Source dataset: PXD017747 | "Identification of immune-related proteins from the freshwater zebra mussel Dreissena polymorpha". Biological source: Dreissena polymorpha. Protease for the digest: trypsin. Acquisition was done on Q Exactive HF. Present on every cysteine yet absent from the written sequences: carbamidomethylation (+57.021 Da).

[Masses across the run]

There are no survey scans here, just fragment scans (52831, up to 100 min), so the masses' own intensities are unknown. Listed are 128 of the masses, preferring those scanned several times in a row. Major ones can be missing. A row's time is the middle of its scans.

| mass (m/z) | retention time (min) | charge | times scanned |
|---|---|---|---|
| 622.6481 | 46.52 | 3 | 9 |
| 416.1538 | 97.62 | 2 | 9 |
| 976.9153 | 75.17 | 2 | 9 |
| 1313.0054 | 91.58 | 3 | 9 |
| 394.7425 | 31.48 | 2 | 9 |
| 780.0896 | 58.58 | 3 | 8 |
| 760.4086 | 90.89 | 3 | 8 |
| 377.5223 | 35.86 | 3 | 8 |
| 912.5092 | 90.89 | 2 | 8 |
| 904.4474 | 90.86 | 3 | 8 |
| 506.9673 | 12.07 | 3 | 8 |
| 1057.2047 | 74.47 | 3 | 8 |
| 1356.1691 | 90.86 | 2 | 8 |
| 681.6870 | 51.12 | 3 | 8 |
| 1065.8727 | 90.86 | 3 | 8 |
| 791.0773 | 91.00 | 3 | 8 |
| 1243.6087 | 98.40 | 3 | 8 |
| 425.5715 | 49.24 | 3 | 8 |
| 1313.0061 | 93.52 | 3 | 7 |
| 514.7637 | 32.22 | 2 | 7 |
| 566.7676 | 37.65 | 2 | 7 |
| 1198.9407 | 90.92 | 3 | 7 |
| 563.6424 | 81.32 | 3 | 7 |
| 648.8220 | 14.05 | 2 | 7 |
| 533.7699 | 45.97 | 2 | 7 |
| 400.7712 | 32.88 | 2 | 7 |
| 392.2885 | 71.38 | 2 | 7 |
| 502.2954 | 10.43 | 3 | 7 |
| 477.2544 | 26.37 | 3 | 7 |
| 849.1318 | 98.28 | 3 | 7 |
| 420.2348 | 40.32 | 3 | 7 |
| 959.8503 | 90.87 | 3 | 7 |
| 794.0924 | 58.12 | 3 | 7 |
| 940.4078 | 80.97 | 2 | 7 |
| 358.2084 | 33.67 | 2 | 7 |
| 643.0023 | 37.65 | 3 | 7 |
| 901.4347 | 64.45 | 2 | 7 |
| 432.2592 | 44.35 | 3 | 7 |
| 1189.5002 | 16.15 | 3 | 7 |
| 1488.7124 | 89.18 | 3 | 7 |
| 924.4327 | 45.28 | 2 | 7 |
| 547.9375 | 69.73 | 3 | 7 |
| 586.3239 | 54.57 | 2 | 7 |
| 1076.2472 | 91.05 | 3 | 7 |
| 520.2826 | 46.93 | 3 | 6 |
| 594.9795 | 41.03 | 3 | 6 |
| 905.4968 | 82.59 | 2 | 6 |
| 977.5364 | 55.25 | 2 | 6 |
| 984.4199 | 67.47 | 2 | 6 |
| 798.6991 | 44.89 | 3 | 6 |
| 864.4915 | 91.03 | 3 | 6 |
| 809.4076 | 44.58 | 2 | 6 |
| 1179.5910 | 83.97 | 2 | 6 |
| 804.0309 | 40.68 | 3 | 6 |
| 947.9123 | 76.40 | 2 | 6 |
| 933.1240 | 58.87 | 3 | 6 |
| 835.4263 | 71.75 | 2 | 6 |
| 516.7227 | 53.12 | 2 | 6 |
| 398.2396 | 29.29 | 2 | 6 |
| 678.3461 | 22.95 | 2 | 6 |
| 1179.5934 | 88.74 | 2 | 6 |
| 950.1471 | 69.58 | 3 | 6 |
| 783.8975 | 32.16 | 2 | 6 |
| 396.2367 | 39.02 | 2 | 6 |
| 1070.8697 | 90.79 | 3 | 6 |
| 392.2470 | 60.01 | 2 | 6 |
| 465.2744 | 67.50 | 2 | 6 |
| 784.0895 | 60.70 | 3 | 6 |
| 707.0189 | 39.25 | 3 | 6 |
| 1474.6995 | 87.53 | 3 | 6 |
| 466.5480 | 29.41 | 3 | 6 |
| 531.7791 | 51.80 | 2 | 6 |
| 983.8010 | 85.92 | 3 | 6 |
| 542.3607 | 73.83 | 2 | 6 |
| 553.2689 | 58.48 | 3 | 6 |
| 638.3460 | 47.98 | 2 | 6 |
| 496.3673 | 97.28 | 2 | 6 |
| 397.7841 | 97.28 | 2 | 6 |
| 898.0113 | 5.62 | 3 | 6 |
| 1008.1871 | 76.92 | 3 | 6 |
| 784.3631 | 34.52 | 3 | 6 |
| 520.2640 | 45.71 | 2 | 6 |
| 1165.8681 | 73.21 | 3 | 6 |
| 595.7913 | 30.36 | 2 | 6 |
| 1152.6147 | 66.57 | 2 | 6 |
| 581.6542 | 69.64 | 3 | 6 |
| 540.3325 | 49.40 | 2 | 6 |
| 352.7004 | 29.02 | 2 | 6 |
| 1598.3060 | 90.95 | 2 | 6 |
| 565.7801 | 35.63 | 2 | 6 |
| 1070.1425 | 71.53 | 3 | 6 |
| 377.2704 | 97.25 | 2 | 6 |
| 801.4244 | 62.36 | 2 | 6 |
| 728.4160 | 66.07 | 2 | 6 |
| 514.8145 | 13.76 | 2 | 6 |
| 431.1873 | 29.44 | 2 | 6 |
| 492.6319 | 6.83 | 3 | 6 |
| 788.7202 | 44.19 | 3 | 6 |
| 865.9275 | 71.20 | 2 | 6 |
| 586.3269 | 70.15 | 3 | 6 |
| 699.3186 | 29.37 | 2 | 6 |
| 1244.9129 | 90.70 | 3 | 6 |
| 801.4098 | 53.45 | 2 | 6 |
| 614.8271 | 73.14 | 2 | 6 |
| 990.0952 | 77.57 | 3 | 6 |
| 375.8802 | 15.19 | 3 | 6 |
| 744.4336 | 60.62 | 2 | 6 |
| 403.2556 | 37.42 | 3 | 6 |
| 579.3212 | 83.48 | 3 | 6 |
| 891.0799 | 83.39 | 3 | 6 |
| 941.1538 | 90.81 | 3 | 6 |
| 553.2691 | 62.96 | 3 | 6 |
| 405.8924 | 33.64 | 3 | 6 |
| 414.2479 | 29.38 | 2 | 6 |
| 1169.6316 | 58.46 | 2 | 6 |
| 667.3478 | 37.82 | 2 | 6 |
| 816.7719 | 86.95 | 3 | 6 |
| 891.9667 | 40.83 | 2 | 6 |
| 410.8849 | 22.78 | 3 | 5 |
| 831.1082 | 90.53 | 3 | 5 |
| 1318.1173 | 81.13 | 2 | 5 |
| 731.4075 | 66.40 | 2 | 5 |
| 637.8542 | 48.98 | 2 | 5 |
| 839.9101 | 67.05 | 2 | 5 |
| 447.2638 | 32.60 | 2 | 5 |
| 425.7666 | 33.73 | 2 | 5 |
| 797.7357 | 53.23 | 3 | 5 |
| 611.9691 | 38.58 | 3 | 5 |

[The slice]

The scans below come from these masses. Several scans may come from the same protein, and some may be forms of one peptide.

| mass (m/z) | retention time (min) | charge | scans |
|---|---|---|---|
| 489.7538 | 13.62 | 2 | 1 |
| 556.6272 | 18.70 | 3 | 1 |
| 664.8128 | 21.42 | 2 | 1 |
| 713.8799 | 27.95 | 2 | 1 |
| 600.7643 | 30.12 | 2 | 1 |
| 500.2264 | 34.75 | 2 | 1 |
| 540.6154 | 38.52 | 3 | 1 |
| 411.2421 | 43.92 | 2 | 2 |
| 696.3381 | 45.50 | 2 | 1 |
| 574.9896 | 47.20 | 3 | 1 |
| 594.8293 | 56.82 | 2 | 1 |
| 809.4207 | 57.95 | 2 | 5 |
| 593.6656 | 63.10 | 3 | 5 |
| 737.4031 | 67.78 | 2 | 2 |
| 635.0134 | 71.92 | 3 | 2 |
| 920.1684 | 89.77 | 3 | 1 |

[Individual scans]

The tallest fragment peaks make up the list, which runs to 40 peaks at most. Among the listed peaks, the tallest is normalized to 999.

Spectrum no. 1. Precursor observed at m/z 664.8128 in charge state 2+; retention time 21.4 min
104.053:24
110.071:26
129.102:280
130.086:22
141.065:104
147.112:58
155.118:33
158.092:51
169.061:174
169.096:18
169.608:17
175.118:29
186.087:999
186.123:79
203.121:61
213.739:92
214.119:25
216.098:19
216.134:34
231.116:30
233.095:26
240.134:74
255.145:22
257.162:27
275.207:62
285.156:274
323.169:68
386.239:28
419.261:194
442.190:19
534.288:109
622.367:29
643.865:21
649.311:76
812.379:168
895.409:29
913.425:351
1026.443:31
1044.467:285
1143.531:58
Peak identities: y1 +K at 147.11 | y2 +K at 275.21 | y4 +GS at 419.26 | y5 +D at 534.29 | y6 +D at 649.31 | y7 +Y at 812.38 | y8 +T at 913.43 | y9 +M at 1044.47 | y10 +V at 1143.53 | b2 +AN at 186.09 | b3 +V at 285.16 | y1-H2O at 129.10 | y1-NH3 at 130.09 | y8-H2O at 895.41 | b2-NH3 at 169.06 | a2 at 158.09 | a3 at 257.16 | internal NV-CO at 186.12 | internal VM-CO at 203.12 | internal NV at 214.12 | internal SK at 216.13 | internal VM at 231.12 | internal MT at 233.10 | Imm-M at 104.05
Suggested sequence: ANVMTYDDGSKK
How sure: very strong
Close rivals: none

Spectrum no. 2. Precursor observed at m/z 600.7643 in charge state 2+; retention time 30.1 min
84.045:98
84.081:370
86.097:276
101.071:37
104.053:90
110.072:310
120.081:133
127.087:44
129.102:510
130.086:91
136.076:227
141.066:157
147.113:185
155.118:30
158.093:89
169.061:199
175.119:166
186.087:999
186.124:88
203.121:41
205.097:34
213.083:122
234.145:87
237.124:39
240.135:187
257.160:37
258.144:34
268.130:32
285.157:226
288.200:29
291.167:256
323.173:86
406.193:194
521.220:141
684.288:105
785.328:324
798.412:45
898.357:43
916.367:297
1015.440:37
Relative to scan 1, this peptide measures about 128.10 Da lighter. Recurring here: scan 1's b2, b3 and y1. Moved by the same mass: that scan's y4 to 291.17 (y3 here), y5 to 406.19 (y4 here), y6 to 521.22 (y5 here), y7 to 684.29 (y6 here), y8 to 785.33 (y7 here).
Peak identities: y1 +K at 147.11 | y2 +S at 234.15 | y3 +G at 291.17 | y4 +D at 406.19 | y5 +D at 521.22 | y6 +Y at 684.29 | y7 +T at 785.33 | y8 +M at 916.37 | y9 +V at 1015.44 | b2 +AN at 186.09 | b3 +V at 285.16 | y1-H2O at 129.10 | y1-NH3 at 130.09 | y8-H2O at 898.36 | b2-NH3 at 169.06 | b3-NH3 at 268.13 | a2 at 158.09 | a3 at 257.16 | Imm-K-NH3 at 84.08 | Imm-M at 104.05 | Imm-Y at 136.08
Suggested sequence: ANVMTYDDGSK
How sure: very strong
Close rivals: none

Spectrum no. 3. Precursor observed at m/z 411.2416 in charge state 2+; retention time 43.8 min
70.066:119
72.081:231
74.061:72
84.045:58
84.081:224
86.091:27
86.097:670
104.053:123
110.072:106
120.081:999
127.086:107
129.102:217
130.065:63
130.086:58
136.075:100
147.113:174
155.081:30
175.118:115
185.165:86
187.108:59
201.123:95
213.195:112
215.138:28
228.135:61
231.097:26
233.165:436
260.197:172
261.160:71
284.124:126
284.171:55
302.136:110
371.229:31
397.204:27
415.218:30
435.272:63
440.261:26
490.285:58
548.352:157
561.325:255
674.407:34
Peak identities: y1 +K at 147.11 | y2 +L at 260.20 | y4 +TE at 490.29 | y5 +A at 561.33 | y6 +L at 674.41 | b2 +FL at 261.16 | y1-H2O at 129.10 | y1-NH3 at 130.09 | y3-H2O at 371.23 | a2 at 233.17 | internal TE at 231.10 | internal ATE-H2O at 284.12 | internal ATE at 302.14 | internal LATE at 415.22 | Imm-T at 74.06 | Imm-E-H2O at 84.05 | Imm-K-NH3 at 84.08 | Imm-L/I at 86.10 | Imm-F at 120.08
Suggested sequence: FLATELK
How sure: very strong
Close rivals: none

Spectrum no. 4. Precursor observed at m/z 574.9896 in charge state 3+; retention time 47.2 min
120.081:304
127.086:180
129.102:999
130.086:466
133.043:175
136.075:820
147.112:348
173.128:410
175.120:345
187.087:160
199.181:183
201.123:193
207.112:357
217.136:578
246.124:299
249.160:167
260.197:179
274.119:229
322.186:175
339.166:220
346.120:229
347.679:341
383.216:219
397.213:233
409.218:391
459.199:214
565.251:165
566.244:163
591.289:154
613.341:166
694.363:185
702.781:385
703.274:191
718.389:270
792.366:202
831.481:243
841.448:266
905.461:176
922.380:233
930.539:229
Peak identities: y1 +K at 147.11 | y2 +L at 260.20 | y6 at 718.39 | y7 +I at 831.48 | y8 +V at 930.54 | b6^2 at 347.68 | b7^2 +V at 397.21 | y1-H2O at 129.10 | y1-NH3 at 130.09 | b6-NH3^2 at 339.17 | internal NCA at 346.12 | internal INCA at 459.20 | Imm-C(cam) at 133.04
Suggested sequence: KLADHEVVINCAILK
How sure: strong
Close rivals: none

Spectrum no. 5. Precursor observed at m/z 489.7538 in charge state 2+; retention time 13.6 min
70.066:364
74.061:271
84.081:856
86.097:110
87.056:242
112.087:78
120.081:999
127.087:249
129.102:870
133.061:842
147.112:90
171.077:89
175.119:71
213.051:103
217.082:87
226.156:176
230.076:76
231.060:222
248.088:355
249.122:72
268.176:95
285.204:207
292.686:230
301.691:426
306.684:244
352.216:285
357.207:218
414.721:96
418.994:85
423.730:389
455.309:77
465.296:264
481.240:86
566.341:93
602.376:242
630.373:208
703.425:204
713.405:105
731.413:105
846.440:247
Peak identities: y1 +N at 133.06 | y2 +D at 248.09 | b2 +RK at 285.20 | b5 +PTF at 630.37 | b7 +TD at 846.44 | b7^2 at 423.73 | y2-H2O at 230.08 | y2-NH3 at 231.06 | b2-NH3 at 268.18 | b4-H2O at 465.30 | b5-H2O^2 at 306.68 | b6-H2O at 713.41 | b6-H2O^2 at 357.21 | b7-H2O^2 at 414.72 | a5 at 602.38 | prec-NH3^2 at 481.24 | internal TD at 217.08 | internal KP at 226.16 | internal TF at 249.12 | Imm-P at 70.07 | Imm-T at 74.06 | Imm-K-NH3 at 84.08 | Imm-N at 87.06 | Imm-R-NH3 at 112.09 | Imm-F at 120.08
Suggested sequence: RKPTFTDN
How sure: very strong
Close rivals: none

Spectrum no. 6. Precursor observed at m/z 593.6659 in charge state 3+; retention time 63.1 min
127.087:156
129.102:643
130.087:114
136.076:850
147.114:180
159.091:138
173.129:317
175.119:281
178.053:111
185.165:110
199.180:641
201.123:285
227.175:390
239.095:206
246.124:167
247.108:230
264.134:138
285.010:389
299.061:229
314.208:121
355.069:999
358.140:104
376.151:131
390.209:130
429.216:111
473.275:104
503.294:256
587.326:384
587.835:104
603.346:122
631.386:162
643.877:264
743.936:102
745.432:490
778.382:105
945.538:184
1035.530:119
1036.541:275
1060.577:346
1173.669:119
Peak identities: y1 +R at 175.12 | y3 +QS at 390.21 | y4 +I at 503.29 | y5 +K at 631.39 | y6 +N at 745.43 | y8 +SI at 945.54 | y8^2 at 473.28 | y9 +D at 1060.58 | y10 +I at 1173.67 | y10^2 at 587.33 | y11^2 +L at 643.88 | y13^2 +TV at 743.94 | b3-NH3 at 376.15 | a2 at 264.13 | internal TVL at 314.21 | Imm-Y at 136.08
Suggested sequence: QYTVLIDSINKIQSR with an M+1 precursor
How sure: very strong
Close rivals: none

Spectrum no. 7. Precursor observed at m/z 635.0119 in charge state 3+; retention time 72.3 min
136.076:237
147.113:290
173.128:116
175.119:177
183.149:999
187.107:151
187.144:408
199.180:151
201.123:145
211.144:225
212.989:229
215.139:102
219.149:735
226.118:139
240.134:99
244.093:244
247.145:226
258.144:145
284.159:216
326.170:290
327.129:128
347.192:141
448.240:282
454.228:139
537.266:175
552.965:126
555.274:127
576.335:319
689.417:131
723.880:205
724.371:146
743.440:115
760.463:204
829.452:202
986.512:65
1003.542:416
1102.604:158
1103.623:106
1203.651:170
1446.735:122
Peak identities: y1 +K at 147.11 | y3 +AE at 347.19 | y4 +T at 448.24 | y5 +K at 576.34 | y6 +I at 689.42 | y7 +A at 760.46 | y9 +NE at 1003.54 | y10 +V at 1102.60 | y11 +T at 1203.65 | y13 +DQ at 1446.74 | y13^2 at 723.88 | y15^3 +PI at 552.97 | b2 +VF at 247.15 | y2-H2O at 258.14 | y7-NH3 at 743.44 | y9-NH3 at 986.51 | a2 at 219.15 | internal TV-CO at 173.13 | internal PI-CO at 183.15 | internal TV at 201.12 | internal PI at 211.14 | internal DQ at 244.09 | internal PID at 326.17 | internal PIDQ at 454.23 | internal PIDQT at 555.27
Suggested sequence: VFPIDQTVNEAIKTAEK
How sure: very strong
Close rivals: none

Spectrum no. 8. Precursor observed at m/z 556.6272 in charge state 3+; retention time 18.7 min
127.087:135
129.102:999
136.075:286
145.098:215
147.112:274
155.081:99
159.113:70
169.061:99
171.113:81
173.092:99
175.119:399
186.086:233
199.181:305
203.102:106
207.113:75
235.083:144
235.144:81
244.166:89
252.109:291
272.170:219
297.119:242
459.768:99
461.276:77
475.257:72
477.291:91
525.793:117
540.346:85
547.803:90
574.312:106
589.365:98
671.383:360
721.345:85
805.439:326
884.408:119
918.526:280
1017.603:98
Peak identities: y1 +K at 147.11 | y4 +KGE at 461.28 | y5 +K at 589.37 | y7 +TD at 805.44 | y8 +I at 918.53 | y8^2 at 459.77 | y9 +V at 1017.60 | b2 +AT at 173.09 | y1-H2O at 129.10 | b2-H2O at 155.08 | a2 at 145.10 | Imm-Y at 136.08
Suggested sequence: ATEGQYVITDKKGEK with an M+1 precursor
How sure: very strong
Close rivals: none

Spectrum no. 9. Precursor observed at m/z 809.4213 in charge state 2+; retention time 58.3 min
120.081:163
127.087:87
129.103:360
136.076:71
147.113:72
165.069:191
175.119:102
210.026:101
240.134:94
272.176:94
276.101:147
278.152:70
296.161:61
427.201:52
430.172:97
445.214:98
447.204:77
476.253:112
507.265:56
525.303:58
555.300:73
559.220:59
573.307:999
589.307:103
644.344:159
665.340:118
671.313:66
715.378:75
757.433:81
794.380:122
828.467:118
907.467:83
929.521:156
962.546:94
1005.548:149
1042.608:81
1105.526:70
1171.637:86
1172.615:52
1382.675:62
Peak identities: no ion series assigned
Suggested sequence: unidentified

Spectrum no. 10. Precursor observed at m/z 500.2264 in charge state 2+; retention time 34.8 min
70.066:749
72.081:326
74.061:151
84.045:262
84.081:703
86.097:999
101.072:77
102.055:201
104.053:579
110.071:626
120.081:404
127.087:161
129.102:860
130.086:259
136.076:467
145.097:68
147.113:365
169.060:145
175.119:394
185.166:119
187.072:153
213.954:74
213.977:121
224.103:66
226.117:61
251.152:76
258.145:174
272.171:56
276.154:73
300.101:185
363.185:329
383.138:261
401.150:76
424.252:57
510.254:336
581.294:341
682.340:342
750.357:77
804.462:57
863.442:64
Peak identities: y1 +K at 147.11 | y2 +E at 276.15 | y3 +S at 363.19 | y4 +F at 510.25 | y5 +A at 581.29 | y6 +T at 682.34 | b2 +EG at 187.07 | y1-H2O at 129.10 | y1-NH3 at 130.09 | y2-H2O at 258.15 | b2-H2O at 169.06 | b3-H2O at 300.10 | b4-H2O at 401.15 | a1 at 102.06 | Imm-T at 74.06 | Imm-E-H2O at 84.05 | Imm-K-NH3 at 84.08 | Imm-M at 104.05 | Imm-F at 120.08
Suggested sequence: EGMTAFSEK
How sure: very strong
Close rivals: none

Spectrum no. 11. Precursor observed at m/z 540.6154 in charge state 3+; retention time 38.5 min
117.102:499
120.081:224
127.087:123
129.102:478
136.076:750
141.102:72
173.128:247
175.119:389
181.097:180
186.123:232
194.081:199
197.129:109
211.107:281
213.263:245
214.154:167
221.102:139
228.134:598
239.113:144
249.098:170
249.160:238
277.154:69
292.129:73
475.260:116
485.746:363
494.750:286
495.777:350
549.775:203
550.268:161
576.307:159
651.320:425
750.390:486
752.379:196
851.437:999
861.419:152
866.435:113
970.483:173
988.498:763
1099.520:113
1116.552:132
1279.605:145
Peak identities: y1 +R at 175.12 | y5 at 651.32 | y6 +V at 750.39 | y7 +T at 851.44 | y8 +H at 988.50 | y8^2 at 494.75 | y9 +Q at 1116.55 | y10 +Y at 1279.61 | b2 +VQ at 228.13 | y8-H2O at 970.48 | y8-H2O^2 at 485.75 | y9-NH3 at 1099.52 | y9-H2O^2 at 549.78 | y9-NH3^2 at 550.27 | b2-NH3 at 211.11 | b6-NH3 at 752.38 | internal HT-H2O at 221.10 | internal HT at 239.11 | internal IY-CO at 249.16 | internal IY at 277.15 | internal YQ at 292.13 | Imm-F at 120.08 | Imm-Y at 136.08
Suggested sequence: VQIYQHTVNNTFR
How sure: very strong
Close rivals: none

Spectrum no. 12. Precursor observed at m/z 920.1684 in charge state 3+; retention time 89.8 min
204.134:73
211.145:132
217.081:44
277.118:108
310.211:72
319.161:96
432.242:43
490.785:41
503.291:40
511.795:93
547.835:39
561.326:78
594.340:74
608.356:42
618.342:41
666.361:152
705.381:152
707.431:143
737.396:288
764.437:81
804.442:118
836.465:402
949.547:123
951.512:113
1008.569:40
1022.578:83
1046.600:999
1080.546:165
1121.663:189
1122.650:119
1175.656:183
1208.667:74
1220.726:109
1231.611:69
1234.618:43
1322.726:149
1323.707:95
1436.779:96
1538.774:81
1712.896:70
Peak identities: y4 at 503.29 | y5 +Y at 666.36 | y6 +A at 737.40 | y7 +V at 836.47 | y8 +I at 949.55 | y9 +P at 1046.60 | y10 +E at 1175.66 | y11 +F at 1322.73 | y13 +SE at 1538.77 | b5 at 594.34 | b6 +I at 707.43 | b7 +G at 764.44 | b9 +PF at 1008.57 | b10 +L at 1121.66 | b10^2 at 561.33 | b11 +V at 1220.73 | b13 +SE at 1436.78 | b15 +FE at 1712.90 | internal PI at 211.15 | internal SE at 217.08 | internal EF at 277.12 | internal PIV at 310.21 | internal PFIHI at 608.36
Suggested sequence: VPFIHIGPFLVSEFEPIVAYVQTR
How sure: very strong
Close rivals: none

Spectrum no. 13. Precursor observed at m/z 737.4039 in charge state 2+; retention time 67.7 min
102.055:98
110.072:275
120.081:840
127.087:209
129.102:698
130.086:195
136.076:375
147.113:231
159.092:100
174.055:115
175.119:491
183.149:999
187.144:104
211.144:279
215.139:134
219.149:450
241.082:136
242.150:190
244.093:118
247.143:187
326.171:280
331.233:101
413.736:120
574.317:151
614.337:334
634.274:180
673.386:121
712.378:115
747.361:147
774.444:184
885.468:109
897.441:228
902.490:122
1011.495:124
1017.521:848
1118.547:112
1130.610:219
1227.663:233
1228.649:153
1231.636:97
Compared with scan 7, this peptide measures about 429.22 Da lighter. Recurring here: scan 7's b2 and y1. Moved by the same mass: that scan's y7 to 331.23 (y3 here), y9 to 574.32 (y5 here), y10 to 673.39 (y6 here), y11 to 774.44 (y7 here), y13 to 1017.52 (y9 here).
Peak identities: y1 +K at 147.11 | y3 +AI at 331.23 | y5 +NE at 574.32 | y6 +V at 673.39 | y7 +T at 774.44 | y8 +Q at 902.49 | y9 +D at 1017.52 | y10 +I at 1130.61 | y11 +P at 1227.66 | y11^2 at 614.34 | b2 +VF at 247.14 | y1-H2O at 129.10 | y1-NH3 at 130.09 | y8-NH3 at 885.47 | a2 at 219.15 | internal PI-CO at 183.15 | internal PI at 211.14 | internal DQ at 244.09 | internal PID at 326.17 | Imm-E at 102.06 | Imm-F at 120.08
Suggested sequence: VFPIDQTVNEAIK
How sure: very strong
Close rivals: none

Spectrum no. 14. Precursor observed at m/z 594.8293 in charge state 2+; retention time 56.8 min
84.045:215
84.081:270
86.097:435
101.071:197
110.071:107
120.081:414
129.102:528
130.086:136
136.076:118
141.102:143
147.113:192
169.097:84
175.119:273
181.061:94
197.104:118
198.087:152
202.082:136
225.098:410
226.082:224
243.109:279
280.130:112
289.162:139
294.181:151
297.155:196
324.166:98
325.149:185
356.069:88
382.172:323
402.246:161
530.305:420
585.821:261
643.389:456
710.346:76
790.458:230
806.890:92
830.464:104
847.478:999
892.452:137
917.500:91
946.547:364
Peak identities: y1 +R at 175.12 | y2 +N at 289.16 | y3 +L at 402.25 | y4 +Q at 530.31 | y5 +I at 643.39 | y6 +F at 790.46 | y7 +G at 847.48 | y8 +V at 946.55 | b2 +QN at 243.11 | b2-H2O at 225.10 | b2-NH3 at 226.08 | b3-H2O at 324.17 | b3-NH3 at 325.15 | b4-NH3 at 382.17 | a1 at 101.07 | prec-H2O^2 at 585.82 | Imm-Q-NH3 at 84.05 | Imm-L/I at 86.10 | Imm-F at 120.08
Suggested sequence: QNVGFIQLNR
How sure: very strong
Close rivals: none

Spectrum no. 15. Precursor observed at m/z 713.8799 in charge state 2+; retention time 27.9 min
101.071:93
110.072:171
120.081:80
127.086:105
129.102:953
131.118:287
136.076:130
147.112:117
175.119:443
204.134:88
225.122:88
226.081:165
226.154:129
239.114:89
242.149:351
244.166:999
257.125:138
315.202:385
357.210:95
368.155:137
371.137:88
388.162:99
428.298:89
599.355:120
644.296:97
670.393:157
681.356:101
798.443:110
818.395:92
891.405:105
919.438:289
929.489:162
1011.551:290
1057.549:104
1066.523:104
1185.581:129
Peak identities: y1 +K at 147.11 | y2 +P at 244.17 | y3 +A at 315.20 | y6 +QGV at 599.36 | y7 +A at 670.39 | y8 +Q at 798.44 | y9 +M at 929.49 | y10 +Q at 1057.55 | y11 +Q at 1185.58 | b2 +IQ at 242.15 | y1-H2O at 129.10 | y2-H2O at 226.15 | b2-NH3 at 225.12 | internal AQG at 257.13 | internal QQM at 388.16 | Imm-Q at 101.07
Suggested sequence: IQQQMQAQGVAPK
How sure: very strong
Close rivals: none

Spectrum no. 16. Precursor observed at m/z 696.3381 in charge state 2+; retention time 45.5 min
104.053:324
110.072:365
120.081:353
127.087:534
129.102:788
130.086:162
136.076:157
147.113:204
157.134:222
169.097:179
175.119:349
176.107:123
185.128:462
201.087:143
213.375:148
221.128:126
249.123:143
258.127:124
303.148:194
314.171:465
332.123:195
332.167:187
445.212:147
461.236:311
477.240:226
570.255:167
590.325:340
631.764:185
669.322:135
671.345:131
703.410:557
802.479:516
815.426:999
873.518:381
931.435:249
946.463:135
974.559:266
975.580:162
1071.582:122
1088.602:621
Peak identities: y1 +K at 147.11 | y9 at 815.43 | y10 +M at 946.46 | b2 +IA at 185.13 | b3 +E at 314.17 | b4 +M at 445.21 | y1-H2O at 129.10 | y1-NH3 at 130.09 | a2 at 157.13 | Imm-M at 104.05
Suggested sequence: IAEMMPGASGAEVK with an M+1 precursor
How sure: strong
Close rivals: none

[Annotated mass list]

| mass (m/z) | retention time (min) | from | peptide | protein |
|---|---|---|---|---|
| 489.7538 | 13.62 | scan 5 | RKPTFTDN | Enoyl-CoA hydratase, mitochondrial (A0A9D4B6D9) |
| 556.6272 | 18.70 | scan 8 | ATEGQYVITDKKGEK with an M+1 precursor | Enoyl-CoA hydratase, mitochondrial (A0A9D4B6D9) |
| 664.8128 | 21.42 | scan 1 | ANVMTYDDGSKK | WH1 domain-containing protein (A0A9D4KVA4) |
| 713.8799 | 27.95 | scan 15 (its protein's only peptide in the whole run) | IQQQMQAQGVAPK | Prefoldin subunit 5 (A0A9D3YUQ7) (rests on one peptide) |
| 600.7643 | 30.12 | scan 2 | ANVMTYDDGSK | WH1 domain-containing protein (A0A9D4KVA4) |
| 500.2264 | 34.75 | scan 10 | EGMTAFSEK | Enoyl-CoA hydratase, mitochondrial (A0A9D4B6D9) |
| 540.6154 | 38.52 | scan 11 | VQIYQHTVNNTFR | WH1 domain-containing protein (A0A9D4KVA4) |
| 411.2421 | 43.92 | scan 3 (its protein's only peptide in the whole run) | FLATELK | DUF3456 domain-containing protein (A0A9D4RAZ4) (rests on one peptide) |
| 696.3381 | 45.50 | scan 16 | IAEMMPGASGAEVK with an M+1 precursor | AAA+ ATPase domain-containing protein (A0A9D4C0Q5) |
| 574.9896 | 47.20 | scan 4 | KLADHEVVINCAILK | WH1 domain-containing protein (A0A9D4KVA4) |
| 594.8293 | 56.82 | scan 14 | QNVGFIQLNR | Enoyl-CoA hydratase, mitochondrial (A0A9D4B6D9) |
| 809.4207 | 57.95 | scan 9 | unassigned | - |
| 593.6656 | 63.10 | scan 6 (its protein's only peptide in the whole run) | QYTVLIDSINKIQSR with an M+1 precursor | Uncharacterized protein (A0A9D4S3R5) (rests on one peptide) |
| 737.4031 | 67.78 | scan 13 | VFPIDQTVNEAIK | Enoyl-CoA hydratase, mitochondrial (A0A9D4B6D9) |
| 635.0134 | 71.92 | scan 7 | VFPIDQTVNEAIKTAEK | Enoyl-CoA hydratase, mitochondrial (A0A9D4B6D9) |
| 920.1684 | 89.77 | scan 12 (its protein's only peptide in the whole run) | VPFIHIGPFLVSEFEPIVAYVQTR | Metaxin-2 (A0A9D3YS41) (rests on one peptide) |

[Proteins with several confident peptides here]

- Scans 1, 2, 4 and 11: 4 peptides of WH1 domain-containing protein (DPMN_088848, A0A9D4KVA4). These scans cover residues 11-22, 35-47 and 52-66 of its 469 residues.
- Scans 5, 7, 8, 10, 13 and 14: 6 peptides of Enoyl-CoA hydratase, mitochondrial (DPMN_190724, A0A9D4B6D9). These scans cover residues 2-26, 184-200 and 246-262 of its 262 residues.